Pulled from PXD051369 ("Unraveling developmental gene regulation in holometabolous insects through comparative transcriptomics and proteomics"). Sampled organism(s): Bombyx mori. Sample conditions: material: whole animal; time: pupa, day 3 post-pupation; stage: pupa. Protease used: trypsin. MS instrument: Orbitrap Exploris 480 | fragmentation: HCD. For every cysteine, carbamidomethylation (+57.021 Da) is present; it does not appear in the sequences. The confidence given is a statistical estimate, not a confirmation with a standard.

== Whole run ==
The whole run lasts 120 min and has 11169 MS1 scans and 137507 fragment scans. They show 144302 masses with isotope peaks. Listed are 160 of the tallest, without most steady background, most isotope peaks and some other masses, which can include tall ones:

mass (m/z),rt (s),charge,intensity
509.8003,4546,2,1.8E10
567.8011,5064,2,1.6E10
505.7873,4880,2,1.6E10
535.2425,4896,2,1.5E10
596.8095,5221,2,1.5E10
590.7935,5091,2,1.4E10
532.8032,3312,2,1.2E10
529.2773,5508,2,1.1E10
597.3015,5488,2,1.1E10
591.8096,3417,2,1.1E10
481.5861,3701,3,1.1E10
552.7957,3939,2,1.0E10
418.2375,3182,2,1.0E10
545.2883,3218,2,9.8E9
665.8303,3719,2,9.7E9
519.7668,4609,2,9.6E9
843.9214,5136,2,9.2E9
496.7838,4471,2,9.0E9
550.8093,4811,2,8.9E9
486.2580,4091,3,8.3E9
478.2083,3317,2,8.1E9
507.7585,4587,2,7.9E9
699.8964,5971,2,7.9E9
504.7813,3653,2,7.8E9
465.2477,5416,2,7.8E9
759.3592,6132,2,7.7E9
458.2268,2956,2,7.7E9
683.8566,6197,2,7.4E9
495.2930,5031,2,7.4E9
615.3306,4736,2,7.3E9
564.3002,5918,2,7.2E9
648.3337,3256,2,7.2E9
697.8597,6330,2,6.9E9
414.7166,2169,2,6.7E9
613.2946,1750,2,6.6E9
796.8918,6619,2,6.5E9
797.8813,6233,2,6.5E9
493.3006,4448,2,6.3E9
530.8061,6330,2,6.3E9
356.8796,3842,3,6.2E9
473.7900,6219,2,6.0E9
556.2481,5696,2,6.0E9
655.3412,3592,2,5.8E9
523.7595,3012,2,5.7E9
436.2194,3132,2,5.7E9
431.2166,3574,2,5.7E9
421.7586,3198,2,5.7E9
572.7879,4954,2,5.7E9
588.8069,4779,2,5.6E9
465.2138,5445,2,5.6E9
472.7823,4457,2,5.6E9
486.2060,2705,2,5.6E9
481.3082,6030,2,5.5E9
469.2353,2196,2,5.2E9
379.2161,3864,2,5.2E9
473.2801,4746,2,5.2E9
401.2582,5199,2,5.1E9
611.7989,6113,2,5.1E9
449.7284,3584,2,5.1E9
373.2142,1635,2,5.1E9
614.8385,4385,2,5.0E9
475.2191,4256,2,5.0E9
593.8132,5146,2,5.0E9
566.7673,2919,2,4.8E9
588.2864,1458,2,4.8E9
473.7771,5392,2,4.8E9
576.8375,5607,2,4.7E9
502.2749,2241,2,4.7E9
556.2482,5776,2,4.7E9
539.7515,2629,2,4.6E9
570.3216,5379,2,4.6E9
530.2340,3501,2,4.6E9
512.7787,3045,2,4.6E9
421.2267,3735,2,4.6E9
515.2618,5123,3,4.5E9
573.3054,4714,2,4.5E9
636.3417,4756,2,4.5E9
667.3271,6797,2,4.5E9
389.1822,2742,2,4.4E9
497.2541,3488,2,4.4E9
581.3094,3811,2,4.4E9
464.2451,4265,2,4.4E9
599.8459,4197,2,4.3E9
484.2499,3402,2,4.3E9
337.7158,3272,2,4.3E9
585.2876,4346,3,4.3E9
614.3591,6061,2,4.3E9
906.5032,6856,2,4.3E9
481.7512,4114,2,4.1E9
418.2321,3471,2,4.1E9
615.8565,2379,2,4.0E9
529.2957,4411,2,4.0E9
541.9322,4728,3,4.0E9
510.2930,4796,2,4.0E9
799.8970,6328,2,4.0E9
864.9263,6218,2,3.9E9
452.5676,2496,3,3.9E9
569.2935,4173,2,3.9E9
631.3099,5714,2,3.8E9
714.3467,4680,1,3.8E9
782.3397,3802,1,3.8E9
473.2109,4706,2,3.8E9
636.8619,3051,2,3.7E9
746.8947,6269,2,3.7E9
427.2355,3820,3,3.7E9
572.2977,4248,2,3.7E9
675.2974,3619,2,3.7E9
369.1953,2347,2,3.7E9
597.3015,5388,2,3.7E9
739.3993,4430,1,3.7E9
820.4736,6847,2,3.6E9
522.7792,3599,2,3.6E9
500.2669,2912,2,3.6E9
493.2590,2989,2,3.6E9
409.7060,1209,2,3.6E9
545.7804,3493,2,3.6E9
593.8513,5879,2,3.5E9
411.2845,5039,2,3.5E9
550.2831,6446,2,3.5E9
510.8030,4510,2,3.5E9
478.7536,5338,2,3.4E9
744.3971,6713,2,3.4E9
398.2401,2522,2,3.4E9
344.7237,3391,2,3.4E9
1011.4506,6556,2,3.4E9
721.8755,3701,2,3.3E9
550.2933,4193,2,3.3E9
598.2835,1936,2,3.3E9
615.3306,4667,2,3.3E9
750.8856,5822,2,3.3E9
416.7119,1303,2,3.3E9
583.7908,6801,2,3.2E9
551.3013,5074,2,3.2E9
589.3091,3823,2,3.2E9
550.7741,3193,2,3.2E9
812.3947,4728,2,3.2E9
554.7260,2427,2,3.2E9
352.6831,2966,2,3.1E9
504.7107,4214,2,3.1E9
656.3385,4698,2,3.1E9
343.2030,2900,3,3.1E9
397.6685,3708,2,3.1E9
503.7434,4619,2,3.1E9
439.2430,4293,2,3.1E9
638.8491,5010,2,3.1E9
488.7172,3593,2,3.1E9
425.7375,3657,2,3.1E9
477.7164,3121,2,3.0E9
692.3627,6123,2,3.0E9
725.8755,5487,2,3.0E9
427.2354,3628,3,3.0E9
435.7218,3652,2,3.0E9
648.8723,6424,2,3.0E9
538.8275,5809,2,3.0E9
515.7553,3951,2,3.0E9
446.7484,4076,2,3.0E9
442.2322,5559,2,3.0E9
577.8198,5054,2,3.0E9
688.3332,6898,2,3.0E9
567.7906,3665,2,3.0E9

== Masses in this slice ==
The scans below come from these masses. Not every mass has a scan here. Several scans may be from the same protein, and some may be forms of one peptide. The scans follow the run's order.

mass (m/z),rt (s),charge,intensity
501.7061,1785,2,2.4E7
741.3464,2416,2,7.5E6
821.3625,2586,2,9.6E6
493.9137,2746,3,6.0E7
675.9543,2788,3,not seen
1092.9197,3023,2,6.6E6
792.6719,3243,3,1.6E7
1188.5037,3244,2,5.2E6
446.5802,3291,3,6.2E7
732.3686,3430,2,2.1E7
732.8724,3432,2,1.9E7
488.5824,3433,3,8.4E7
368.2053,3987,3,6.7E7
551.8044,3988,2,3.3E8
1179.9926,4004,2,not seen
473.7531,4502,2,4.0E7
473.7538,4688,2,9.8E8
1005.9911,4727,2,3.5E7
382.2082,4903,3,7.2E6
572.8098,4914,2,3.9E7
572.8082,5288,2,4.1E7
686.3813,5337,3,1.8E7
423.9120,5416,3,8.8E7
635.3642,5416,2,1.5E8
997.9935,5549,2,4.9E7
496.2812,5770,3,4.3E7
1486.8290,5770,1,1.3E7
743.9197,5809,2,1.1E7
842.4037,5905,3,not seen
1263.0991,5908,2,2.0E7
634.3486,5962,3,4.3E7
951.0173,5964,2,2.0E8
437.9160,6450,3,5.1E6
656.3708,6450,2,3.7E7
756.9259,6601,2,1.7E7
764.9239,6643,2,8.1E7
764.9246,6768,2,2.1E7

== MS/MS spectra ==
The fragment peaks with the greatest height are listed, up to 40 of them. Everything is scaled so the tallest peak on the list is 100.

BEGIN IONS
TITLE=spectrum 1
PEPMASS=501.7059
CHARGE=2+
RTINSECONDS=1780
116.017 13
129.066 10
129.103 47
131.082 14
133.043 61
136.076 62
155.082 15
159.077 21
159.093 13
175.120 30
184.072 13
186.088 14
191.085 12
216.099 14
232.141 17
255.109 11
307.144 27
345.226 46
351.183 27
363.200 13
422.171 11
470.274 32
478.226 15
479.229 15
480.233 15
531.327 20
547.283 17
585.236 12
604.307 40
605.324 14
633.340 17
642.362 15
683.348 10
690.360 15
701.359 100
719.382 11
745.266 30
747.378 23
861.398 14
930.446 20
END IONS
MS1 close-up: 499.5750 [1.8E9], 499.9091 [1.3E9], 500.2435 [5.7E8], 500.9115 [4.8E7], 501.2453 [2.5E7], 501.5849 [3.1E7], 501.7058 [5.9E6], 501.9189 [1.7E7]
Fragment assignments:
307.144: y2 +CK
422.171: y3 +D
585.236: y4 +Y
745.266: y5 +C
159.077: b2 +TG
129.103: y1-H2O
131.082: a2
133.043: imm. C(cam)
136.076: imm. Y
Hits:
#1 TGVCYDCK - 99%
Protein: Hemolin (A0A8R2R804)
Probable co-eluting peptide: KISQGQCPGSDGIR (3+, m/z 501.58): y1 175.120, y3 345.226, y5 547.283, y6 604.307, b6 642.362, y7 701.359

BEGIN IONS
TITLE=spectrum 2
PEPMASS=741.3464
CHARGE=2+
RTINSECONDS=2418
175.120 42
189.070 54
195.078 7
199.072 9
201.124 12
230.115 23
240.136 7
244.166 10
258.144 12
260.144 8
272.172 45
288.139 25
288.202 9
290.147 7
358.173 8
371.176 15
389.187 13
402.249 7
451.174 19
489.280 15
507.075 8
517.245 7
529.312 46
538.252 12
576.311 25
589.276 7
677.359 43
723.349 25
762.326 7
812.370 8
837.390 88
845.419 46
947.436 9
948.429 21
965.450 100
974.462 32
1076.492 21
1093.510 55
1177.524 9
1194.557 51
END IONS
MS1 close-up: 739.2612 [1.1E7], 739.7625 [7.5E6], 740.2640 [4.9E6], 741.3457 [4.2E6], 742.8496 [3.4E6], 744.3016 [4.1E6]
Fragment assignments:
175.120: y1 +R
288.202: y2 +L
402.249: y3 +N
489.280: y4 +S
576.311: y5 +S
677.359: y6 +T
837.390: y7 +C
965.450: y8 +Q
1093.510: y9 +Q
1194.557: y10 +T
189.070: b2 +MG
288.139: b3 +V
389.187: b4 +T
517.245: b5 +Q
947.436: y8-H2O
948.429: y8-NH3
1076.492: y9-NH3
538.252: y9-H2O^2
1177.524: y10-NH3
371.176: b4-H2O
260.144: a3
201.124: internal-VT
230.115: internal-TQ
240.136: internal-GVT-H2O
258.144: internal-GVT
358.173: internal-TQQ
Hits:
#1 MGVTQQCTSSNLR - 99%
Protein: Hemolin (A0A8R2R804)

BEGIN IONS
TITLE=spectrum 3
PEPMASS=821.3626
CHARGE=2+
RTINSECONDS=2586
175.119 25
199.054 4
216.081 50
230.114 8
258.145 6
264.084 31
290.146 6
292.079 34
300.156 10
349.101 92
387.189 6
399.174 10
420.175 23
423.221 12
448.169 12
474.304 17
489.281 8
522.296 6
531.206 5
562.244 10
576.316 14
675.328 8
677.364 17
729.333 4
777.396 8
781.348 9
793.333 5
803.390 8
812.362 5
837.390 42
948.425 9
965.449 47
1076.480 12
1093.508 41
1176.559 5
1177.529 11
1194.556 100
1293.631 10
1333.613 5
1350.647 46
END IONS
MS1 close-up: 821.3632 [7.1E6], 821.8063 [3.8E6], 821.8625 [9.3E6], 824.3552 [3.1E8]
Relative to scan 2, the neutral mass is about 160.03 Da heavier. Recurring here: that scan's y1, y4, y5, y6, y7, y8, y9 and y10. Shifted by that mass: that scan's b2 to 349.101 (b3 here), b3 to 448.169 (b4 here).
Fragment assignments:
175.119: y1 +R
489.281: y4 +SNL
576.316: y5 +S
677.364: y6 +T
837.390: y7 +C
965.449: y8 +Q
1093.508: y9 +Q
1194.556: y10 +T
1293.631: y11 +V
1350.647: y12 +G
292.079: b2 +CM
349.101: b3 +G
448.169: b4 +V
948.425: y8-NH3
1076.480: y9-NH3
1177.529: y10-NH3
1333.613: y12-NH3
531.206: b5-H2O
264.084: a2
420.175: a4
812.362: p-H2O^2
230.114: internal-TQ
258.145: internal-GVT
Hits:
#1 CMGVTQQCTSSNLR - 99%
Protein: Hemolin (A0A8R2R804)

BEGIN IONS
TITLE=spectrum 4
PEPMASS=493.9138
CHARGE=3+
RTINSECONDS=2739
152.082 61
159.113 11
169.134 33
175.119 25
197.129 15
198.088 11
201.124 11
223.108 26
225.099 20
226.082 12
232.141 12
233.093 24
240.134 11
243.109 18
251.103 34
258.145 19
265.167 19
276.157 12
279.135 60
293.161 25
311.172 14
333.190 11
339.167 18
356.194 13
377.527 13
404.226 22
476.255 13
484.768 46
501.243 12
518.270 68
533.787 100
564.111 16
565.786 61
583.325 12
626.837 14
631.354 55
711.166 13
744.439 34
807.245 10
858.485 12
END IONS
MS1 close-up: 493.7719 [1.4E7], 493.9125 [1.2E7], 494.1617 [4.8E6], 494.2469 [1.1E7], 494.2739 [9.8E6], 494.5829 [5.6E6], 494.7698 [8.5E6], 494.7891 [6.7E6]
Fragment assignments:
175.119: y1 +R
565.786: y9^2
377.527: y9^3
251.103: b2 +YS
533.787: y9-CH4SO^2
233.093: b2-H2O
223.108: a2
Hits:
#1 YSVPVETEM(+15.99)RPR - 90%
Protein: Hemolin (A0A8R2R804)
Probable co-eluting peptide: QNLLNAASR (2+, m/z 493.77): b2 243.109, y3 333.190, b3 356.194, y4 404.226, y5 518.270, y6 631.354, y7 744.439, y8 858.485

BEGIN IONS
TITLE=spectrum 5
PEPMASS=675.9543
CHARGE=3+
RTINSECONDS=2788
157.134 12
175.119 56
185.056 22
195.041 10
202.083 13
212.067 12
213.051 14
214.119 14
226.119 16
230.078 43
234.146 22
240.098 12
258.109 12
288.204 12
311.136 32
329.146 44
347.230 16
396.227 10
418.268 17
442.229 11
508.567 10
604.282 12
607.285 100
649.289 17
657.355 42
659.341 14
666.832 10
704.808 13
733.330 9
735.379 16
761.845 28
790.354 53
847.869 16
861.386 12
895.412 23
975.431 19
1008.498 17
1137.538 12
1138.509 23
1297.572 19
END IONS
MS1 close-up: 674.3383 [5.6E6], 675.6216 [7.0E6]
Fragment assignments:
175.119: y1 +R
607.285: y5
735.379: y6 +K
895.412: y7 +C
1008.498: y8 +L
1137.538: y9 +E
1297.572: y10 +C
649.289: y10^2
761.845: y12^2 +PQ
790.354: y13^2 +G
847.869: y14^2 +D
230.078: b2 +DN
704.808: y11-NH3^2
212.067: b2-H2O
213.051: b2-NH3
202.083: a2
226.119: internal-PQ
Hits:
#1 DNTDGPQCELCKPGYDR isolated at M+1 - 99%
Protein: Hemolin (A0A8R2R804)

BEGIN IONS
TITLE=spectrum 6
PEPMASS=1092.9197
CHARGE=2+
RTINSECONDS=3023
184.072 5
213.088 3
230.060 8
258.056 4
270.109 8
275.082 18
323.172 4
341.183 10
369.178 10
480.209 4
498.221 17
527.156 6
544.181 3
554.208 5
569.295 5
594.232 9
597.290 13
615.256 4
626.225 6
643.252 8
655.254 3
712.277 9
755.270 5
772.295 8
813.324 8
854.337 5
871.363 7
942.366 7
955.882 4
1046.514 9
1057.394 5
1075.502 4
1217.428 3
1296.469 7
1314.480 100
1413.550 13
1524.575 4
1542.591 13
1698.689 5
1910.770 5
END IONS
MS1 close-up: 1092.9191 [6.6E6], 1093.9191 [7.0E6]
Fragment assignments:
554.208: y4
655.254: y5 +T
712.277: y6 +G
813.324: y7 +T
942.366: y8 +E
1057.394: y9 +D
1217.428: y10 +C
1314.480: y11 +P
1413.550: y12 +V
1542.591: y13 +E
1698.689: y15 +GV
1910.770: y17 +PD
955.882: y17^2
275.082: b2 +CN
544.181: b5 +PDG
643.252: b6 +V
772.295: b7 +E
871.363: b8 +V
1296.469: y11-H2O
1524.575: y13-H2O
258.056: b2-NH3
527.156: b5-NH3
626.225: b6-NH3
755.270: b7-NH3
854.337: b8-NH3
615.256: a6
213.088: internal-PD
270.109: internal-PDG
369.178: internal-PDGV
498.221: internal-PDGVE
597.290: internal-PDGVEV
Hits:
#1 CNPDGVEVPCDETGTCSCK - 99%
Protein: Hemolin (A0A8R2R804)

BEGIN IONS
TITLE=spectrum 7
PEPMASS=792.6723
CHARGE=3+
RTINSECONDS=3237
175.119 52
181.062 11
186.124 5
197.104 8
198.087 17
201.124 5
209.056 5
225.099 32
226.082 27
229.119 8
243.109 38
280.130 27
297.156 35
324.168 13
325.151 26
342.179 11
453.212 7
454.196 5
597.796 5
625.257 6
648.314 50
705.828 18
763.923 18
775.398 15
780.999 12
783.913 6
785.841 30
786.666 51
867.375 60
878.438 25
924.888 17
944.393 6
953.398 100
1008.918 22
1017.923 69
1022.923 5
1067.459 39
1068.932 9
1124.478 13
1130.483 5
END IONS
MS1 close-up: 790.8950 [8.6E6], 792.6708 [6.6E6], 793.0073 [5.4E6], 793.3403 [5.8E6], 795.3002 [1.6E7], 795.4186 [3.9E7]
Fragment assignments:
175.119: y1 +R
878.438: y8
597.796: y10^2 +CR
648.314: y11^2 +T
705.828: y12^2 +D
785.841: y13^2 +C
867.375: y14^2 +Y
924.888: y15^2 +D
953.398: y16^2 +G
1017.923: y17^2 +E
1067.459: y18^2 +V
1124.478: y19^2 +N
243.109: b2 +QN
342.179: b3 +V
944.393: y16-H2O^2
1008.918: y17-H2O^2
225.099: b2-H2O
226.082: b2-NH3
324.168: b3-H2O
325.151: b3-NH3
453.212: b4-H2O
454.196: b4-NH3
625.257: b6-H2O
786.666: p-H2O^3
201.124: internal-VE-CO
229.119: internal-VE
Hits:
#1 QNVEGDYCDTCRPGTYGLDR - 99%
Protein: Hemolin (A0A8R2R804)

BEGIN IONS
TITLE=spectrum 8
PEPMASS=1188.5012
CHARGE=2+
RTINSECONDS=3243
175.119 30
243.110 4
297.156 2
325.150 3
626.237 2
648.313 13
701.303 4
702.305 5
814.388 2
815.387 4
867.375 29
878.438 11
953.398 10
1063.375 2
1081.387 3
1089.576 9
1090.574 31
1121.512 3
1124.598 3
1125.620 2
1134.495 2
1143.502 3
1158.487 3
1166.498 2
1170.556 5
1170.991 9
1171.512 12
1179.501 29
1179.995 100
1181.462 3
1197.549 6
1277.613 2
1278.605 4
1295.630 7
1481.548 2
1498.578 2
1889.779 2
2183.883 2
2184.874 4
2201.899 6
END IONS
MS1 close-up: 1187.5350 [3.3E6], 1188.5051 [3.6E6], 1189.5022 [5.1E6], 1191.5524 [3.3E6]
Same neutral mass as scan 7, in a different charge state and at about the same time. Recurring here: that scan's b2, y1, y8, y11^2, y14^2 and y16^2.
Fragment assignments:
175.119: y1 +R
878.438: y8
1295.630: y11 +TCR
648.313: y11^2
867.375: y14^2 +YCD
953.398: y16^2 +GD
243.110: b2 +QN
1081.387: b9
1498.578: b12 +TCR
2201.899: b19
1277.613: y11-H2O
325.150: b3-NH3
626.237: b6-NH3
1063.375: b9-H2O
1481.548: b12-NH3
2183.883: b19-H2O
2184.874: b19-NH3
1179.501: p-H2O^2
1179.995: p-NH3^2
1278.605: y11-H2O M+1
Hits:
#1 QNVEGDYCDTCRPGTYGLDR - 90%
Protein: Hemolin (A0A8R2R804)

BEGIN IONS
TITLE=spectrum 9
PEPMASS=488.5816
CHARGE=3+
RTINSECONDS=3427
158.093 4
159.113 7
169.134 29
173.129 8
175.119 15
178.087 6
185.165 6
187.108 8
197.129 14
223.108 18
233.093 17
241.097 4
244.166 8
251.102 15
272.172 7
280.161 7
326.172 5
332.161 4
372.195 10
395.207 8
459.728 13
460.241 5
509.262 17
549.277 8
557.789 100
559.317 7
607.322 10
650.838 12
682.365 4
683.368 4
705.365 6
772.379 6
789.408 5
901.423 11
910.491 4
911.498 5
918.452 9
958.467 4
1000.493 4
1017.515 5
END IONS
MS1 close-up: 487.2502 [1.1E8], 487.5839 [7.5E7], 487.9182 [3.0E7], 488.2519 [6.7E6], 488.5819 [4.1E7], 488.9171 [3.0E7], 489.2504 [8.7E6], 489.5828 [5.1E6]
Compared with scan 4, this peptide measures about 16.00 Da lighter. The peaks in common include that scan's b2 and y1. Shifted by that mass, divided by the ion's charge: that scan's y9^2 to 557.789, y9^3 to 372.195.
Fragment assignments:
175.119: y1 +R
272.172: y2 +P
559.317: y4 +MR
280.161: y4^2
789.408: y6 +TE
395.207: y6^2
918.452: y7 +E
459.728: y7^2
1017.515: y8 +V
509.262: y8^2
557.789: y9^2 +P
372.195: y9^3
607.322: y10^2 +V
650.838: y11^2 +S
251.102: b2 +YS
158.093: y1-NH3
772.379: y6-NH3
901.423: y7-NH3
1000.493: y8-NH3
549.277: y9-NH3^2
233.093: b2-H2O
332.161: b3-H2O
223.108: a2
159.113: internal-SV-CO
169.134: internal-VP-CO
187.108: internal-SV
197.129: internal-VP
326.172: internal-PVE
Hits:
#1 YSVPVETEMRPR - 99%
Protein: Hemolin (A0A8R2R804)

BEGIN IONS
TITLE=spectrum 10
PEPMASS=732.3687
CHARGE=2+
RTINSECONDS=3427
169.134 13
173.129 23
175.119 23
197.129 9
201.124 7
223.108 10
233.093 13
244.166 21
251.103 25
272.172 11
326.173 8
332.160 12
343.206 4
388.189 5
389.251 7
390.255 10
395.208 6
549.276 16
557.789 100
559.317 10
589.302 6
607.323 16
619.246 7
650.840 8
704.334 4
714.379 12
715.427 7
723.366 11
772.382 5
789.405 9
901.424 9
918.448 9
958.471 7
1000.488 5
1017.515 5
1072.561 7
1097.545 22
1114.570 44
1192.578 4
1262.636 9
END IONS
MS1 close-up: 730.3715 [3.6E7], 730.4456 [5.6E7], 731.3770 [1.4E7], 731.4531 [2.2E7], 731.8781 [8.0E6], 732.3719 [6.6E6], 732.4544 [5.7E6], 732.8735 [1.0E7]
Same neutral mass as scan 9, at another charge and at about the same time. The peaks in common include scan 9's y4, y6, y6^2, y7, y8, y9^2, y10^2 and y11^2.
Fragment assignments:
175.119: y1 +R
272.172: y2 +P
559.317: y4 +MR
789.405: y6 +TE
395.208: y6^2
918.448: y7 +E
1017.515: y8 +V
1114.570: y9 +P
557.789: y9^2
607.323: y10^2 +V
650.840: y11^2 +S
251.103: b2 +YS
1192.578: b10
772.382: y6-NH3
901.424: y7-NH3
1000.488: y8-NH3
1097.545: y9-NH3
549.276: y9-NH3^2
233.093: b2-H2O
332.160: b3-H2O
223.108: a2
723.366: p-H2O^2
169.134: internal-VP-CO
197.129: internal-VP
326.173: internal-PVE
Hits:
#1 YSVPVETEMRPR - 99%
Protein: Hemolin (A0A8R2R804)

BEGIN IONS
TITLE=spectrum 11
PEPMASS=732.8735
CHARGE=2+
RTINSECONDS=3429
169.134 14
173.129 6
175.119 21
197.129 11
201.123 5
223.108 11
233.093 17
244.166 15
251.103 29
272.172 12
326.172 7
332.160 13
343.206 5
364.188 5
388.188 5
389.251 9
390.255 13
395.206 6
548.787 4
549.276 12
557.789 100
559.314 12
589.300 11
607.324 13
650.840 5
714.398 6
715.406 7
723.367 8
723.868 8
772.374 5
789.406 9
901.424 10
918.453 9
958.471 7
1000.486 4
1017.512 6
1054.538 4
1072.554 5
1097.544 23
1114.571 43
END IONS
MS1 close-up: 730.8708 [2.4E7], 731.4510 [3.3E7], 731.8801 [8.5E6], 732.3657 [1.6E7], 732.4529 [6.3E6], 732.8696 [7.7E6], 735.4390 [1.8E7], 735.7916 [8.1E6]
Fragment assignments:
175.119: y1 +R
272.172: y2 +P
559.314: y4 +MR
789.406: y6 +TE
395.206: y6^2
918.453: y7 +E
1017.512: y8 +V
1114.571: y9 +P
557.789: y9^2
607.324: y10^2 +V
650.840: y11^2 +S
251.103: b2 +YS
772.374: y6-NH3
901.424: y7-NH3
1000.486: y8-NH3
1097.544: y9-NH3
548.787: y9-H2O^2
549.276: y9-NH3^2
233.093: b2-H2O
332.160: b3-H2O
223.108: a2
723.367: p-H2O^2
169.134: internal-VP-CO
197.129: internal-VP
326.172: internal-PVE
723.868: p-H2O^2 M+1
Hits:
#1 YSVPVETEMRPR isolated at M+1 - 99%
Protein: Hemolin (A0A8R2R804)

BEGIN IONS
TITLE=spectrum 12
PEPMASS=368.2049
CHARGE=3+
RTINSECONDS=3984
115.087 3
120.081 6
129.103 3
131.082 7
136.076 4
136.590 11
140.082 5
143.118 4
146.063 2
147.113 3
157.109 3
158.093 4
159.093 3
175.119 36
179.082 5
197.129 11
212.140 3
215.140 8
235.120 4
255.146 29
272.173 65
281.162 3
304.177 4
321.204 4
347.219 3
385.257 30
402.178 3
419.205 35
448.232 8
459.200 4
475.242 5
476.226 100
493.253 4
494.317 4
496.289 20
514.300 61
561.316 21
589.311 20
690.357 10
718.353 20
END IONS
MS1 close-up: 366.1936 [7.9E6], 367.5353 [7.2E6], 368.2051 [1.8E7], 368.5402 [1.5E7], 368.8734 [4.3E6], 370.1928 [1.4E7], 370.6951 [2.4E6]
Fragment assignments:
175.119: y1 +R
272.173: y2 +P
136.590: y2^2
385.257: y3 +I
514.300: y4 +E
304.177: b2 +RF
419.205: b3 +D
476.226: b4 +G
589.311: b5 +I
718.353: b6 +E
157.109: y1-H2O
158.093: y1-NH3
255.146: y2-NH3
496.289: y4-H2O
402.178: b3-NH3
459.200: b4-NH3
448.232: a4
561.316: a5
690.357: a6
120.081: imm. F
Hits:
#1 RFDGIEIPR - 99%
Protein: Hemolin (A0A8R2R804)

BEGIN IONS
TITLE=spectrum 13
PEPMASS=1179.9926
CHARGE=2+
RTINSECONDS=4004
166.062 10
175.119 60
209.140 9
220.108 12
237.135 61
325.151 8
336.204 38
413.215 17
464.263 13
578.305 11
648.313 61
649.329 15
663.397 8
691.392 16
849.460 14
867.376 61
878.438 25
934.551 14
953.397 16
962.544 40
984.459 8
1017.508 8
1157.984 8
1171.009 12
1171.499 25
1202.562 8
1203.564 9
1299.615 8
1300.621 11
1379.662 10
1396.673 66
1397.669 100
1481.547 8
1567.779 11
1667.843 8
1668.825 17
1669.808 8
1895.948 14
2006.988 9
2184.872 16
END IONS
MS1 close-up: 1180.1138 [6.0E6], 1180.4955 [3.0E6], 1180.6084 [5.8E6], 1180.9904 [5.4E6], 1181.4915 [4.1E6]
Relative to scan 8, the neutral mass is about 17.02 Da lighter. Recurring here: scan 8's y1, y8, y11^2, y14^2 and y16^2. Shifted by that mass: scan 8's b12 to 1481.547, b19 to 2184.872.
Fragment assignments:
175.119: y1 +R
878.438: y8
648.313: y11^2 +TCR
867.376: y14^2 +YCD
953.397: y16^2 +GD
325.151: b3 +(-17.03)-QNV
1481.547: b12
2184.872: b19
1017.508: y9-NH3
Hits:
#1 (-17.03)-QNVEGDYCDTCRPGTYGLDR - 90%
Protein: Hemolin (A0A8R2R804)
Probable co-eluting peptide: VHVQGGITGLPPGEYGFHVHEK (2+, m/z 1179.60): b2 237.135, b3 336.204, y3 413.215, b4 464.263, b6 578.305, b7 691.392, b9 849.460, b10 962.544, y10 1202.562, y11 1299.615, y12 1396.673

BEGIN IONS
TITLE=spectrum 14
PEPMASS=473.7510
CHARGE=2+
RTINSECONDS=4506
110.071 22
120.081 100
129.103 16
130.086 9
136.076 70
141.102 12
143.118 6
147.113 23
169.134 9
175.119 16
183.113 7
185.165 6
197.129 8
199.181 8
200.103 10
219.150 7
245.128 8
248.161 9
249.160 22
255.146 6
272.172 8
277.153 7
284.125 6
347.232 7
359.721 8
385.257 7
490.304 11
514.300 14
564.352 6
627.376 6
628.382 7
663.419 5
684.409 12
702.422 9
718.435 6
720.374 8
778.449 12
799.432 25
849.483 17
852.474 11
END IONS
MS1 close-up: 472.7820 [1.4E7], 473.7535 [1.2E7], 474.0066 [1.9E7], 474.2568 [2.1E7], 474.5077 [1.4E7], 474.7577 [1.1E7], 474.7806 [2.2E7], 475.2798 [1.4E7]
Compared with scan 12, the neutral mass is about 156.11 Da lighter. The peaks in common include scan 12's y1, y2, y3 and y4.
Fragment assignments:
175.119: y1 +R
272.172: y2 +P
385.257: y3 +I
514.300: y4 +E
684.409: y6 +GI
799.432: y7 +D
255.146: y2-NH3
120.081: imm. F
Hits:
#1 FDGIEIPR - 90%
Protein: Hemolin (A0A8R2R804)

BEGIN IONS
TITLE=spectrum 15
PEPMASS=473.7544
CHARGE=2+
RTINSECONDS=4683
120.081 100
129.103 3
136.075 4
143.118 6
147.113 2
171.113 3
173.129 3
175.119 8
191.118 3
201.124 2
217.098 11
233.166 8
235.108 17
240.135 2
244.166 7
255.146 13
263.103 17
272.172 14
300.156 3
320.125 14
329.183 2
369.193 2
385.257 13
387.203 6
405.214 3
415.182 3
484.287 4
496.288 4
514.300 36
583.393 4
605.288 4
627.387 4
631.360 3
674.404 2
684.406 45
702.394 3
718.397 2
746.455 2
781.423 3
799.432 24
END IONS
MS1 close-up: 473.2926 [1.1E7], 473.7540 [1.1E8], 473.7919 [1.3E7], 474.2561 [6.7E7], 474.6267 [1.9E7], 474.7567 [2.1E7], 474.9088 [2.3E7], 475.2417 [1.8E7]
Same precursor as scan 14, but 3 min later. Shared peaks include that scan's y1, y2, y3, y4, y6 and y7.
Fragment assignments:
175.119: y1 +R
272.172: y2 +P
385.257: y3 +I
514.300: y4 +E
627.387: y5 +I
684.406: y6 +G
799.432: y7 +D
263.103: b2 +FD
320.125: b3 +G
255.146: y2-NH3
496.288: y4-H2O
781.423: y7-H2O
235.108: a2
143.118: internal-GI-CO
171.113: internal-GI
300.156: internal-GIE
415.182: internal-DGIE
120.081: imm. F
Hits:
#1 FDGIEIPR - 99%
Protein: Hemolin (A0A8R2R804)

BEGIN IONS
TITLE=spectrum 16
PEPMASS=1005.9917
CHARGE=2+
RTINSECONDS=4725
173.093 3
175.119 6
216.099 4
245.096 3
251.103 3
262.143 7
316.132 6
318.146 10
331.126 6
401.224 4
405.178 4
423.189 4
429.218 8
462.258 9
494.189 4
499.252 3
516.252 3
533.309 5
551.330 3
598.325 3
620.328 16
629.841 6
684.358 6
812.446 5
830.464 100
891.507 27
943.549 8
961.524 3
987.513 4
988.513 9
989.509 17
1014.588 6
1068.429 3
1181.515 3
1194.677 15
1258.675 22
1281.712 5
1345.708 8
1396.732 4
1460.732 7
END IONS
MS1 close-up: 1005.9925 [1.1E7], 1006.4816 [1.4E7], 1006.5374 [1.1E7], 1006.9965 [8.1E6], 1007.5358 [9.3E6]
Fragment assignments:
262.143: y2 +DK
462.258: y4 +SI
620.328: y6 +SA
830.464: y8 +PI
943.549: y9 +I
1014.588: y10 +A
1258.675: y12 +PM(+15.99)
629.841: y12^2
1345.708: y13 +S
1460.732: y14 +D
173.093: b2 +AT
423.189: b4 +YS
1068.429: b10
1181.515: b11 +I
1194.677: y12-CH4SO
1281.712: y13-CH4SO
1396.732: y14-CH4SO
318.146: b3-H2O
405.178: b4-H2O
216.099: internal-SQ
245.096: internal-PM(+15.99)
251.103: internal-YS
316.132: internal-PM(+15.99)A
331.126: internal-SQD
429.218: internal-PM(+15.99)AI
494.189: internal-YSQD
Hits:
#1 ATYSQDSPM(+15.99)AIPISASIDK - 99%
Protein: Hemolin (A0A8R2R804)

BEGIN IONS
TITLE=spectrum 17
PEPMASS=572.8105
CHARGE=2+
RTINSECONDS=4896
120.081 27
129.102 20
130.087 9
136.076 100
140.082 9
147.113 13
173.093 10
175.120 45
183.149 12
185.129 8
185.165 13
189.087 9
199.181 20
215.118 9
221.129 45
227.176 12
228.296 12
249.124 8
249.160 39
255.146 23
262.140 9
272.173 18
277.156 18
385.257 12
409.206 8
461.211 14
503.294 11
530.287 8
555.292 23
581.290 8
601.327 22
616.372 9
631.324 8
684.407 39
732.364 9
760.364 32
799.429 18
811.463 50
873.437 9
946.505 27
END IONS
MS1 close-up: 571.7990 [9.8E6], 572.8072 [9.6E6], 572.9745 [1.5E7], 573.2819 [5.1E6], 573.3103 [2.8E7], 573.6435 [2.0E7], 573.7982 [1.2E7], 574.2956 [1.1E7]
Relative to scan 12, this peptide measures about 42.01 Da heavier. The peaks in common include that scan's y1, y2 and y3. Moved by the same mass: scan 12's b3 to 461.211, b5 to 631.324, b6 to 760.364.
Fragment assignments:
175.120: y1 +R
272.173: y2 +P
385.257: y3 +I
684.407: y6 +GIE
799.429: y7 +D
946.505: y8 +F
461.211: b3 +(+42.01)-RFD
631.324: b5 +GI
760.364: b6 +E
255.146: y2-NH3
120.081: imm. F
Hits:
#1 (+42.01)-RFDGIEIPR - 85%
#2 another sequence or form - 15%
Protein: Hemolin (A0A8R2R804)

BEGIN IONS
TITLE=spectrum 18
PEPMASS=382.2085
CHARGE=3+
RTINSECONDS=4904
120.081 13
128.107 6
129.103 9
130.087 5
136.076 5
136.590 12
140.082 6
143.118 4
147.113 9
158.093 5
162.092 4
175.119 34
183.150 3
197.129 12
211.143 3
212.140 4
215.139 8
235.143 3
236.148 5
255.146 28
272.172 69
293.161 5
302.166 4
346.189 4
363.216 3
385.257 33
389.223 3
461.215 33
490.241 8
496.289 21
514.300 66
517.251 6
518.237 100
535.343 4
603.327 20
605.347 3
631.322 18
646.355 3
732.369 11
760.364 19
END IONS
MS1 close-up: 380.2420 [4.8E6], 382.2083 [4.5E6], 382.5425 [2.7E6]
The same neutral mass as scan 17, in a different charge state and at about the same time. Recurring here: that scan's b3, b5, b6, y1, y2 and y3.
Fragment assignments:
175.119: y1 +R
272.172: y2 +P
136.590: y2^2
385.257: y3 +I
514.300: y4 +E
346.189: b2 +(+42.01)-RF
461.215: b3 +D
518.237: b4 +G
631.322: b5 +I
760.364: b6 +E
158.093: y1-NH3
255.146: y2-NH3
496.289: y4-H2O
490.241: a4
603.327: a5
732.369: a6
183.150: internal-IP-CO
211.143: internal-IP
120.081: imm. F
Hits:
#1 (+42.01)-RFDGIEIPR - 85%
#2 another sequence or form - 15%
Protein: Hemolin (A0A8R2R804)

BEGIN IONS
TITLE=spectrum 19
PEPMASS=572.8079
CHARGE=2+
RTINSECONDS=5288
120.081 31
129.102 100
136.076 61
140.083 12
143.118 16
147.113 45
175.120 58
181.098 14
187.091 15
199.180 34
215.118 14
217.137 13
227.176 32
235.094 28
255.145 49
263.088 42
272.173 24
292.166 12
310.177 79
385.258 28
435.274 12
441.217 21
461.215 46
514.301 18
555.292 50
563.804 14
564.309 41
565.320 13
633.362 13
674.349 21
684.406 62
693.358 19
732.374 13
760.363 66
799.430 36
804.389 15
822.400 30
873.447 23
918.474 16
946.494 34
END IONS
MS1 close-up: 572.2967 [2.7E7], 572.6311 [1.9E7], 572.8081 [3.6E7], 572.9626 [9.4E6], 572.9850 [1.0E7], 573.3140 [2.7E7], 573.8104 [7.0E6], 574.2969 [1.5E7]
The same neutral mass as scan 18, at another charge, but 6 min later. The peaks in common include that scan's b3, b6, y1, y2, y3 and y4.
Fragment assignments:
175.120: y1 +R
272.173: y2 +P
385.258: y3 +I
514.301: y4 +E
684.406: y6 +GI
799.430: y7 +D
946.494: y8 +F
461.215: b3 +(+42.01)-RFD
760.363: b6 +GIE
873.447: b7 +I
255.145: y2-NH3
732.374: a6
563.804: p-H2O^2
120.081: imm. F
Hits:
#1 (+42.01)-RFDGIEIPR - 90%
Protein: Hemolin (A0A8R2R804)

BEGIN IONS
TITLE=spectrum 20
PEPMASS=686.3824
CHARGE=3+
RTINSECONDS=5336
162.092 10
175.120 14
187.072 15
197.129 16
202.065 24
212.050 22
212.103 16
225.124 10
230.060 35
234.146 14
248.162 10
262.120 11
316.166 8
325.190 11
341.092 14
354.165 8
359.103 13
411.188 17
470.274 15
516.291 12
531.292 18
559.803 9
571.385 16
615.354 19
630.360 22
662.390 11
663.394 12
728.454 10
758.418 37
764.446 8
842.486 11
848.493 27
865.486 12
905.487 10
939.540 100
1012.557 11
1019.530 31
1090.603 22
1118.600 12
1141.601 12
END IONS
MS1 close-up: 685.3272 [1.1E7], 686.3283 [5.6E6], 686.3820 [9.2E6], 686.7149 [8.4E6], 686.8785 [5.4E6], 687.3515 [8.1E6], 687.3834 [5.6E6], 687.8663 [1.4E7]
Fragment assignments:
175.120: y1 +R
516.291: y4 +NQV
615.354: y5 +V
842.486: y7 +NI
939.540: y8 +P
470.274: y8^2
531.292: b5
630.360: b6 +V
758.418: b7 +Q
905.487: b8 +F
1019.530: b9 +N
1118.600: b10 +V
559.803: b10^2
1090.603: a10
197.129: internal-VP
212.103: internal-PN
262.120: internal-FN
325.190: internal-PNI
Hits:
#1 RTTTAVQFNVPNIVNQVR - 99%
Protein: Hemolin (A0A8R2R804)

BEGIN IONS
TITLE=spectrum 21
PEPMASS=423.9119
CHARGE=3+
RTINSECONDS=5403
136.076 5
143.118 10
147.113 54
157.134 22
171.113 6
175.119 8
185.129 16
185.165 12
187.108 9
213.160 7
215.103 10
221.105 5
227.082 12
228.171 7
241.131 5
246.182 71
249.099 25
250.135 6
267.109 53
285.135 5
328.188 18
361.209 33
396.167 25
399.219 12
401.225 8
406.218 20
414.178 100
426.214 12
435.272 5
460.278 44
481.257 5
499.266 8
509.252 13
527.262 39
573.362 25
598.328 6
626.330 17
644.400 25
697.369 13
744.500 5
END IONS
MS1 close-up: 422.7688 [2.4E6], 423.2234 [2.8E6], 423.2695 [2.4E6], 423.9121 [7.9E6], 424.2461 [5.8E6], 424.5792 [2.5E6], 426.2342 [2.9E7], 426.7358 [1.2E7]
Fragment assignments:
147.113: y1 +K
246.182: y2 +V
361.209: y3 +D
460.278: y4 +V
573.362: y5 +L
644.400: y6 +A
267.109: b2 +EH
414.178: b3 +F
527.262: b4 +L
626.330: b5 +V
697.369: b6 +A
228.171: y2-H2O
249.099: b2-H2O
396.167: b3-H2O
509.252: b4-H2O
499.266: a4
143.118: internal-VA-CO
157.134: internal-AL-CO
171.113: internal-VA
185.129: internal-AL
185.165: internal-LV-CO
187.108: internal-VD-CO
213.160: internal-LV
215.103: internal-VD
285.135: internal-HF
328.188: internal-LVD
Hits:
#1 EHFLVALVDVK - 99%
Protein: Hemolin (A0A8R2R804)

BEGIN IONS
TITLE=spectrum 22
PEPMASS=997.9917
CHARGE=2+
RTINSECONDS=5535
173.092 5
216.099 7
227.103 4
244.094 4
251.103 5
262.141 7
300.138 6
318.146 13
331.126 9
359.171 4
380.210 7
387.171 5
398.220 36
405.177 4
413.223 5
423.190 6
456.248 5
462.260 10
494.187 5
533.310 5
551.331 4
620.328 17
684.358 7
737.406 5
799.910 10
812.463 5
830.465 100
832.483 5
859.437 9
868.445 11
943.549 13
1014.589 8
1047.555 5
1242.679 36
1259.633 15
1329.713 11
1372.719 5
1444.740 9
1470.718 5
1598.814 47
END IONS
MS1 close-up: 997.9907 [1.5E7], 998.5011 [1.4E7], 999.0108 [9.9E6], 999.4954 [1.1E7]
Against scan 16, the neutral mass is about 16.00 Da lighter. Recurring here: that scan's b2, b4, y2, y4, y6, y8, y9 and y10. Moved by the same mass: scan 16's y12 to 1242.679, y13 to 1329.713, y14 to 1444.740.
Fragment assignments:
262.141: y2 +DK
462.260: y4 +SI
620.328: y6 +SA
830.465: y8 +PI
943.549: y9 +I
1014.589: y10 +A
1242.679: y12 +PM
1329.713: y13 +S
1444.740: y14 +D
173.092: b2 +AT
423.190: b4 +YS
318.146: b3-H2O
405.177: b4-H2O
216.099: internal-SQ
244.094: internal-QD
251.103: internal-YS
300.138: internal-PMA
331.126: internal-SQD
387.171: internal-SPMA
413.223: internal-PMAI
456.248: internal-PISAS
494.187: internal-YSQD
Hits:
#1 ATYSQDSPMAIPISASIDK - 99%
Protein: Hemolin (A0A8R2R804)
Probable co-eluting peptide: LFHPELPDEMEREILK (2+, m/z 998.51): b3 398.220, b6 737.406, y8 1047.555, y10 1259.633, y11 1372.719, y13 1598.814

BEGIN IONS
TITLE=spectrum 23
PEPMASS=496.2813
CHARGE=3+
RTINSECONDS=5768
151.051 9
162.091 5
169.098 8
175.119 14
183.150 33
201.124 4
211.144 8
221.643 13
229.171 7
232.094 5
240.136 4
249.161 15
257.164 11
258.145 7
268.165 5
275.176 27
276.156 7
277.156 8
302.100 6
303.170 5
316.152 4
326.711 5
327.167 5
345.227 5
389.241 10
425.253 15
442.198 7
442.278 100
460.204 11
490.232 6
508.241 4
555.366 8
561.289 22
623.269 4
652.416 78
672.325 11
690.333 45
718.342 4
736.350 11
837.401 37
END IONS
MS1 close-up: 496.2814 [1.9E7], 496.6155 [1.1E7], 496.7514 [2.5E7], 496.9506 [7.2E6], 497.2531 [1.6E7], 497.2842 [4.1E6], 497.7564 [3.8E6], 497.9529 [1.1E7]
Fragment assignments:
175.119: y1 +R
345.227: y3 +AV
442.278: y4 +P
221.643: y4^2
555.366: y5 +I
652.416: y6 +P
326.711: y6^2
277.156: b2 +IY
508.241: b5 +SGS
736.350: b7 +ID
257.164: y2-NH3
425.253: y4-NH3
490.232: b5-H2O
718.342: b7-H2O
249.161: a2
169.098: internal-PA
183.150: internal-PI-CO
201.124: internal-SI
211.144: internal-PI
232.094: internal-SGS
240.136: internal-GSI-H2O
258.145: internal-GSI
268.165: internal-PAV
316.152: internal-SID
Hits:
#1 IYSGSIDVPIPAVR - 99%
Protein: Hemolin (A0A8R2R804)

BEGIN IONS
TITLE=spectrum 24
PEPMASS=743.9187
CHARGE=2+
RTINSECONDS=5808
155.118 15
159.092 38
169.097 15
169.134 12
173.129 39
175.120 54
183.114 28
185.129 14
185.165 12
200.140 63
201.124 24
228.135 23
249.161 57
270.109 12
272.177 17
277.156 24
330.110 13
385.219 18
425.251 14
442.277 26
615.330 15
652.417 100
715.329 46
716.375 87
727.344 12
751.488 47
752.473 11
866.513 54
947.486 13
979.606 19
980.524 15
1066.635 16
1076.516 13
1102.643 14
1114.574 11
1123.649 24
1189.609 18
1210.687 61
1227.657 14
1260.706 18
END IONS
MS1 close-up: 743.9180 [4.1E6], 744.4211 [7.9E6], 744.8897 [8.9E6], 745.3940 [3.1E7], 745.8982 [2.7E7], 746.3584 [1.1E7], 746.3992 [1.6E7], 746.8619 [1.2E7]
Same neutral mass as scan 23, at another charge. Recurring here: scan 23's b2, y1, y4 and y6.
Fragment assignments:
175.120: y1 +R
442.277: y4 +PAV
652.417: y6 +PI
751.488: y7 +V
866.513: y8 +D
979.606: y9 +I
1066.635: y10 +S
1123.649: y11 +G
1210.687: y12 +S
277.156: b2 +IY
425.251: y4-NH3
249.161: a2
169.097: internal-PA
173.129: internal-SI-CO
183.114: internal-SI-H2O
201.124: internal-SI
Hits:
#1 IYSGSIDVPIPAVR - 99%
Protein: Hemolin (A0A8R2R804)

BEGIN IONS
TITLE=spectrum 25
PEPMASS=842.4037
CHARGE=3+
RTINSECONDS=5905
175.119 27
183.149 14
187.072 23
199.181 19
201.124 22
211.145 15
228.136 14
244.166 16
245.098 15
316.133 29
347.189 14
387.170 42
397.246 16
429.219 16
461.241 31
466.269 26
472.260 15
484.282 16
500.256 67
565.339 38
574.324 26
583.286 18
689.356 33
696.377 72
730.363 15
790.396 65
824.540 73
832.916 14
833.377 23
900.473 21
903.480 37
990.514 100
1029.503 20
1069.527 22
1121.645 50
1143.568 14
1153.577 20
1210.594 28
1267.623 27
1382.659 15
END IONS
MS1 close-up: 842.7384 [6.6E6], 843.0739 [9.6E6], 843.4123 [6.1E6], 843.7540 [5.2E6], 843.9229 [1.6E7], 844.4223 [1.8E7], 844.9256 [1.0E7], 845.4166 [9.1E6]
Fragment assignments:
347.189: y3 +AEK
461.241: y4 +N
574.324: y5 +L
689.356: y6 +D
790.396: y7 +T
903.480: y8 +L
990.514: y9 +S
1153.577: y10 +Y
1210.594: y11 +G
1267.623: y12 +G
1382.659: y13 +N(+0.98)
211.145: b2 +IP
429.219: b4 +M(+15.99)A
500.256: b5 +A
696.377: b7 +PV
900.473: b9 +FG
1029.503: b10 +E
1143.568: b11 +N
833.377: y16-NH3^2
183.149: a2
472.260: a5
187.072: internal-GE
201.124: internal-SL
228.136: internal-LN
245.098: internal-PM(+15.99)
316.133: internal-PM(+15.99)A
387.170: internal-PM(+15.99)AA
Hits:
#1 IPM(+15.99)AAPVFGENN(+0.98)GGYSLTDLNAEK - 80%
#2 IPM(+15.99)AAPVFGEN(+0.98)NGGYSLTDLNAEK - 5%
#3 another sequence or form - 15%
Protein: Hemolin (A0A8R2R804)

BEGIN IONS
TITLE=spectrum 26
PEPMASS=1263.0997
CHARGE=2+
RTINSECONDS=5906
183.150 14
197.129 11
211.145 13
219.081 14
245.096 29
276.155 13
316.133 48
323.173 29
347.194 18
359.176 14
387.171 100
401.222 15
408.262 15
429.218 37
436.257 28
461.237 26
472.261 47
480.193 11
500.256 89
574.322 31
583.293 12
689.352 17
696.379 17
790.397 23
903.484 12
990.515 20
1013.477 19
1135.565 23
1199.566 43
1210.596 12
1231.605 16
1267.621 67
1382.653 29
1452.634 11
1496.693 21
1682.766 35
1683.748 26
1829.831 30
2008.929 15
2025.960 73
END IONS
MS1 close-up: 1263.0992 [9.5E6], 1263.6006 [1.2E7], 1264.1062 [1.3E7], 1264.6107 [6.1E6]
Fragment assignments:
276.155: y2 +EK
347.194: y3 +A
461.237: y4 +N
574.322: y5 +L
689.352: y6 +D
790.397: y7 +T
903.484: y8 +L
990.515: y9 +S
1210.596: y11 +GY
1267.621: y12 +G
1382.653: y13 +N(+0.98)
1496.693: y14 +N
1682.766: y16 +GE
1829.831: y17 +F
2025.960: y19 +PV
1013.477: y19^2
211.145: b2 +IP
429.218: b4 +M(+15.99)A
500.256: b5 +A
696.379: b7 +PV
1135.565: y10-H2O
2008.929: y19-NH3
436.257: b5-CH4SO
183.150: a2
401.222: a4
472.261: a5
197.129: internal-PV
219.081: internal-M(+15.99)A
245.096: internal-PM(+15.99)
316.133: internal-PM(+15.99)A
387.171: internal-PM(+15.99)AA
583.293: internal-PM(+15.99)AAPV
Hits:
#1 IPM(+15.99)AAPVFGENN(+0.98)GGYSLTDLNAEK - 98%
Protein: Hemolin (A0A8R2R804)

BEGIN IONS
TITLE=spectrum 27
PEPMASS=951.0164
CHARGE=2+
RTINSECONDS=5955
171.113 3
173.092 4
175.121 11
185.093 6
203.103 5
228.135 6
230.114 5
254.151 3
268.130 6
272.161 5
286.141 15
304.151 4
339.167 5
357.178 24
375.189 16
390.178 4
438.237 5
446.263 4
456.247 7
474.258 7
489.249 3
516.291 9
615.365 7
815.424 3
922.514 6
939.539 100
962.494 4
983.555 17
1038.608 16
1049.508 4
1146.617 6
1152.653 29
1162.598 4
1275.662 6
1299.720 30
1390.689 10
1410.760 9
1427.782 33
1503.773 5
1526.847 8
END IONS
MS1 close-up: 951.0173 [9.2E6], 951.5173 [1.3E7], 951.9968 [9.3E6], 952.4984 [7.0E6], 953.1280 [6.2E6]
Compared with scan 20, this peptide measures about 156.11 Da lighter. Shared peaks include scan 20's y1, y4, y5 and y8. Shifted by that mass: scan 20's b5 to 375.189 (b4 here), b6 to 474.258 (b5 here), b10 to 962.494 (b9 here).
Fragment assignments:
175.121: y1 +R
516.291: y4 +NQV
615.365: y5 +V
939.539: y8 +PNI
1038.608: y9 +V
1152.653: y10 +N
1299.720: y11 +F
1427.782: y12 +Q
1526.847: y13 +V
203.103: b2 +TT
304.151: b3 +T
375.189: b4 +A
474.258: b5 +V
962.494: b9
922.514: y8-NH3
1410.760: y12-NH3
185.093: b2-H2O
286.141: b3-H2O
357.178: b4-H2O
456.247: b5-H2O
446.263: a5
171.113: internal-AV
173.092: internal-TA
228.135: internal-VQ
254.151: internal-TAV-H2O
272.161: internal-TAV
390.178: internal-QFN
489.249: internal-VQFN
Hits:
#1 TTTAVQFNVPNIVNQVR - 99%
Protein: Hemolin (A0A8R2R804)

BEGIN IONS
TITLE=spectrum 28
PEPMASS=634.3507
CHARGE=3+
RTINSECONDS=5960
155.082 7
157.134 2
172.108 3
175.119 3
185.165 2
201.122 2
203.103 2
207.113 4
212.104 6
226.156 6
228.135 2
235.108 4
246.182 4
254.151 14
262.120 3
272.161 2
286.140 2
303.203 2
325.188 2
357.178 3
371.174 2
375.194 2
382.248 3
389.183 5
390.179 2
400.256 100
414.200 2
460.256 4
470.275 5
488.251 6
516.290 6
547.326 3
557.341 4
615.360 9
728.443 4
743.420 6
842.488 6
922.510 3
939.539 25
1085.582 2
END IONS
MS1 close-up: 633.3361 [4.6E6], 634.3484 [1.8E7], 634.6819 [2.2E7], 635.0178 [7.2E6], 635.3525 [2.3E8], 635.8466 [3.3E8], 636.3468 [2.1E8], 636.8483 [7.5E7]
Same neutral mass as scan 27, in a different charge state and at about the same time. Recurring here: scan 27's b2, y1, y4, y5 and y8.
Fragment assignments:
175.119: y1 +R
516.290: y4 +NQV
615.360: y5 +V
728.443: y6 +I
842.488: y7 +N
939.539: y8 +P
470.275: y8^2
203.103: b2 +TT
922.510: y8-NH3
286.140: b3-H2O
357.178: b4-H2O
254.151: internal-TAV-H2O
272.161: internal-TAV
325.188: internal-PNI
390.179: internal-QFN
Hits:
#1 TTTAVQFNVPNIVNQVR - 90%
Protein: Hemolin (A0A8R2R804)

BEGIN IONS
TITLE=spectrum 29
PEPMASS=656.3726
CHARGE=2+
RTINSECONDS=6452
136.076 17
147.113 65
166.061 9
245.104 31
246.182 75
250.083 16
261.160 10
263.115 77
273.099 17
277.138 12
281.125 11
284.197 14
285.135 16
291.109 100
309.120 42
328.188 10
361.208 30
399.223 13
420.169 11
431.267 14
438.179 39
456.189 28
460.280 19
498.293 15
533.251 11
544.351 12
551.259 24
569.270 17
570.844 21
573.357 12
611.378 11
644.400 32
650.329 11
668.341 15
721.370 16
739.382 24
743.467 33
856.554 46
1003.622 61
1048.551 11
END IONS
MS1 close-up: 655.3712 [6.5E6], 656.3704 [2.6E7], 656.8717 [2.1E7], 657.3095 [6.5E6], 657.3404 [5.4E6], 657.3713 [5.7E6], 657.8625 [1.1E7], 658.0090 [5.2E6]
Relative to scan 21, this peptide measures about 42.02 Da heavier. Shared peaks include that scan's y1, y2, y3, y4, y5 and y6. Shifted by that mass: that scan's b2 to 309.120, b3 to 456.189, b4 to 569.270, b5 to 668.341, b6 to 739.382.
Fragment assignments:
147.113: y1 +K
246.182: y2 +V
361.208: y3 +D
460.280: y4 +V
573.357: y5 +L
644.400: y6 +A
743.467: y7 +V
856.554: y8 +L
1003.622: y9 +F
570.844: y10^2 +H
309.120: b2 +(+42.01)-EH
456.189: b3 +F
569.270: b4 +L
668.341: b5 +V
739.382: b6 +A
291.109: b2-H2O
438.179: b3-H2O
551.259: b4-H2O
650.329: b5-H2O
721.370: b6-H2O
1048.551: b9-H2O
281.125: a2
261.160: internal-FL
284.197: internal-LVA
285.135: internal-HF
328.188: internal-LVD
399.223: internal-ALVD
431.267: internal-FLVA
Hits:
#1 (+42.01)-EHFLVALVDVK - 85%
#2 another sequence or form - 15%
Protein: Hemolin (A0A8R2R804)

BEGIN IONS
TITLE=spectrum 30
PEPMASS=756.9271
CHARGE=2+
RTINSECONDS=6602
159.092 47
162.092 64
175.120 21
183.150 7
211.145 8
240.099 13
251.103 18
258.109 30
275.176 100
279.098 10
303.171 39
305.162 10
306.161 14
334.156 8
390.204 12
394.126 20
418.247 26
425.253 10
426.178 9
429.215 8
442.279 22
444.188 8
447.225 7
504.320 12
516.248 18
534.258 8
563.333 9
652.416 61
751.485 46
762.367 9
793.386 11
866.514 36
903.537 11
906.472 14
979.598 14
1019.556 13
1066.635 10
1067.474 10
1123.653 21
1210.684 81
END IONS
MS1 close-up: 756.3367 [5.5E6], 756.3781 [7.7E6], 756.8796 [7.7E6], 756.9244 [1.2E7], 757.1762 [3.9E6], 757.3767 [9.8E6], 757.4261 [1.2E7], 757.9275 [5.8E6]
Against scan 24, the neutral mass is about 26.02 Da heavier. The peaks in common include scan 24's y4, y6, y7, y8, y9, y10, y11 and y12. Shifted by that mass: that scan's b2 to 303.171.
Fragment assignments:
175.120: y1 +R
442.279: y4 +PAV
652.416: y6 +PI
751.485: y7 +V
866.514: y8 +D
979.598: y9 +I
1066.635: y10 +S
1123.653: y11 +G
1210.684: y12 +S
303.171: b2 +(+26.02)-IY
390.204: b3 +S
447.225: b4 +G
534.258: b5 +S
762.367: b7 +ID
425.253: y4-NH3
429.215: b4-H2O
516.248: b5-H2O
275.176: a2
183.150: internal-PI-CO
211.145: internal-PI
251.103: internal-YS
Hits:
#1 (+26.02)-IYSGSIDVPIPAVR - 85%
#2 another sequence or form - 15%
Protein: Hemolin (A0A8R2R804)

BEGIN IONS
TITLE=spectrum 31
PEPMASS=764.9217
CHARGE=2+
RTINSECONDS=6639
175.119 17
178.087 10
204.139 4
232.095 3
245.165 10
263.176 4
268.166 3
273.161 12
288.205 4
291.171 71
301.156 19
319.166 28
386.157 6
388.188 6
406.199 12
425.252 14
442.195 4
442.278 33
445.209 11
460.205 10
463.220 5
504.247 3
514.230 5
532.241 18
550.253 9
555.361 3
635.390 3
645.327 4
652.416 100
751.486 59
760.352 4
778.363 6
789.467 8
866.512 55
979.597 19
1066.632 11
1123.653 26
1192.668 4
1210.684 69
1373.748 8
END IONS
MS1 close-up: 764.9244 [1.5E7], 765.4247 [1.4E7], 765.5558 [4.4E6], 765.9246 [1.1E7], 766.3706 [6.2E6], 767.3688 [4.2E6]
Relative to scan 24, the neutral mass is about 42.01 Da heavier. Recurring here: scan 24's y4, y6, y7, y8, y9, y10, y11 and y12. Moved by the same mass: that scan's b2 to 319.166.
Fragment assignments:
175.119: y1 +R
442.278: y4 +PAV
555.361: y5 +I
652.416: y6 +P
751.486: y7 +V
866.512: y8 +D
979.597: y9 +I
1066.632: y10 +S
1123.653: y11 +G
1210.684: y12 +S
1373.748: y13 +Y
319.166: b2 +(+42.01)-IY
406.199: b3 +S
463.220: b4 +G
550.253: b5 +S
778.363: b7 +ID
425.252: y4-NH3
635.390: y6-NH3
1192.668: y12-H2O
301.156: b2-H2O
388.188: b3-H2O
445.209: b4-H2O
532.241: b5-H2O
645.327: b6-H2O
760.352: b7-H2O
291.171: a2
232.095: internal-SGS
268.166: internal-PAV
Hits:
#1 (+42.01)-IYSGSIDVPIPAVR - 80%
#2 another sequence or form - 20%
Protein: Hemolin (A0A8R2R804), if the peptide is right

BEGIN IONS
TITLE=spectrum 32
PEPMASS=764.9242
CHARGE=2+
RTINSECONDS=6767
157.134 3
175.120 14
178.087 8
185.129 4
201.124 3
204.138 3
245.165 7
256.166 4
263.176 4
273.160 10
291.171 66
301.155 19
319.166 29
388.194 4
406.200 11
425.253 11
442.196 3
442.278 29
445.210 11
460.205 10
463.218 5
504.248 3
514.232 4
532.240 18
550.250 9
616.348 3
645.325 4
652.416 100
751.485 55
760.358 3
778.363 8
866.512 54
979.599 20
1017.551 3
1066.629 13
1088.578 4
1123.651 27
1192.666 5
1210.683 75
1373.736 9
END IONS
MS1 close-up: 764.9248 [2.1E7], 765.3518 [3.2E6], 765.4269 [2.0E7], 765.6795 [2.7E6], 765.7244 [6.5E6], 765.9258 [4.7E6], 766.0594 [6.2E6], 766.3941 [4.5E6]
Compared with scan 24, the neutral mass is about 42.01 Da heavier. Recurring here: scan 24's y4, y6, y7, y8, y9, y10, y11 and y12. Moved by the same mass: that scan's b2 to 319.166.
Fragment assignments:
175.120: y1 +R
442.278: y4 +PAV
652.416: y6 +PI
751.485: y7 +V
866.512: y8 +D
979.599: y9 +I
1066.629: y10 +S
1123.651: y11 +G
1210.683: y12 +S
1373.736: y13 +Y
319.166: b2 +(+42.01)-IY
406.200: b3 +S
463.218: b4 +G
550.250: b5 +S
778.363: b7 +ID
425.253: y4-NH3
1192.666: y12-H2O
301.155: b2-H2O
445.210: b4-H2O
532.240: b5-H2O
645.325: b6-H2O
760.358: b7-H2O
291.171: a2
201.124: internal-SI
Hits:
#1 (+42.01)-IYSGSIDVPIPAVR - 80%
#2 another sequence or form - 20%
Protein: Hemolin (A0A8R2R804), if the peptide is right

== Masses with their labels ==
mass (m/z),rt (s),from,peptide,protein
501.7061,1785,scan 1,TGVCYDCK,Hemolin (A0A8R2R804)
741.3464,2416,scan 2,MGVTQQCTSSNLR,Hemolin (A0A8R2R804)
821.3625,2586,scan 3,CMGVTQQCTSSNLR,Hemolin (A0A8R2R804)
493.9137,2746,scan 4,YSVPVETEM(+15.99)RPR,Hemolin (A0A8R2R804)
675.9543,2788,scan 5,DNTDGPQCELCKPGYDR isolated at M+1,Hemolin (A0A8R2R804)
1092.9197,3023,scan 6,CNPDGVEVPCDETGTCSCK,Hemolin (A0A8R2R804)
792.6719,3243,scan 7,QNVEGDYCDTCRPGTYGLDR,Hemolin (A0A8R2R804)
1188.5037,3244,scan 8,QNVEGDYCDTCRPGTYGLDR,Hemolin (A0A8R2R804)
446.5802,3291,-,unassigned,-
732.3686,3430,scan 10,YSVPVETEMRPR,Hemolin (A0A8R2R804)
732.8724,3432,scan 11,YSVPVETEMRPR isolated at M+1,Hemolin (A0A8R2R804)
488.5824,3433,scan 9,YSVPVETEMRPR,Hemolin (A0A8R2R804)
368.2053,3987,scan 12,RFDGIEIPR,Hemolin (A0A8R2R804)
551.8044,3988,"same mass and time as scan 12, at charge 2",RFDGIEIPR,Hemolin (A0A8R2R804)
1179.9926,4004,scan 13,(-17.03)-QNVEGDYCDTCRPGTYGLDR,Hemolin (A0A8R2R804)
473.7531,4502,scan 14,FDGIEIPR,Hemolin (A0A8R2R804)
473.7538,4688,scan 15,FDGIEIPR,Hemolin (A0A8R2R804)
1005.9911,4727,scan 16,ATYSQDSPM(+15.99)AIPISASIDK,Hemolin (A0A8R2R804)
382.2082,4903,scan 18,(+42.01)-RFDGIEIPR,Hemolin (A0A8R2R804)
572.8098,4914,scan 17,(+42.01)-RFDGIEIPR,Hemolin (A0A8R2R804)
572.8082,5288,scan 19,(+42.01)-RFDGIEIPR,Hemolin (A0A8R2R804)
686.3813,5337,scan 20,RTTTAVQFNVPNIVNQVR,Hemolin (A0A8R2R804)
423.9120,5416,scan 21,EHFLVALVDVK,Hemolin (A0A8R2R804)
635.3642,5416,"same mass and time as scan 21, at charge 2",EHFLVALVDVK,Hemolin (A0A8R2R804)
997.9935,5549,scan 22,ATYSQDSPMAIPISASIDK,Hemolin (A0A8R2R804)
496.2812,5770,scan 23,IYSGSIDVPIPAVR,Hemolin (A0A8R2R804)
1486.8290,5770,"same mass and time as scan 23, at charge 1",IYSGSIDVPIPAVR,Hemolin (A0A8R2R804)
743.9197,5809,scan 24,IYSGSIDVPIPAVR,Hemolin (A0A8R2R804)
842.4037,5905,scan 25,IPM(+15.99)AAPVFGENN(+0.98)GGYSLTDLNAEK (uncertain),Hemolin (A0A8R2R804)
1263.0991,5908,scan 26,IPM(+15.99)AAPVFGENN(+0.98)GGYSLTDLNAEK,Hemolin (A0A8R2R804)
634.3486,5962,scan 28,TTTAVQFNVPNIVNQVR,Hemolin (A0A8R2R804)
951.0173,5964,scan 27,TTTAVQFNVPNIVNQVR,Hemolin (A0A8R2R804)
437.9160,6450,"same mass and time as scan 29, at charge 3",(+42.01)-EHFLVALVDVK,Hemolin (A0A8R2R804)
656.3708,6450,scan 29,(+42.01)-EHFLVALVDVK,Hemolin (A0A8R2R804)
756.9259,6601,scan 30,(+26.02)-IYSGSIDVPIPAVR,Hemolin (A0A8R2R804)
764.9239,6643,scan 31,(+42.01)-IYSGSIDVPIPAVR (uncertain),"Hemolin (A0A8R2R804), if the peptide is right"
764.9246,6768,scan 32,(+42.01)-IYSGSIDVPIPAVR (uncertain),"Hemolin (A0A8R2R804), if the peptide is right"

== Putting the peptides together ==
- Scans 1, 2, 3, 4, 5, 6, 7, 8, 9, 10, 11, 12, 13, 14, 15, 16, 17, 18, 19, 20, 21, 22, 23, 24, 25, 26, 27, 28, 29 and 30: 15 peptides of Hemolin (A0A8R2R804). These scans cover residues 1794-1825, 1840-1865, 1943-1962, 1968-1986, 2048-2072, 2093-2131 and 2158-2181 of its 4228 residues. Scans 31 and 32 may belong here too.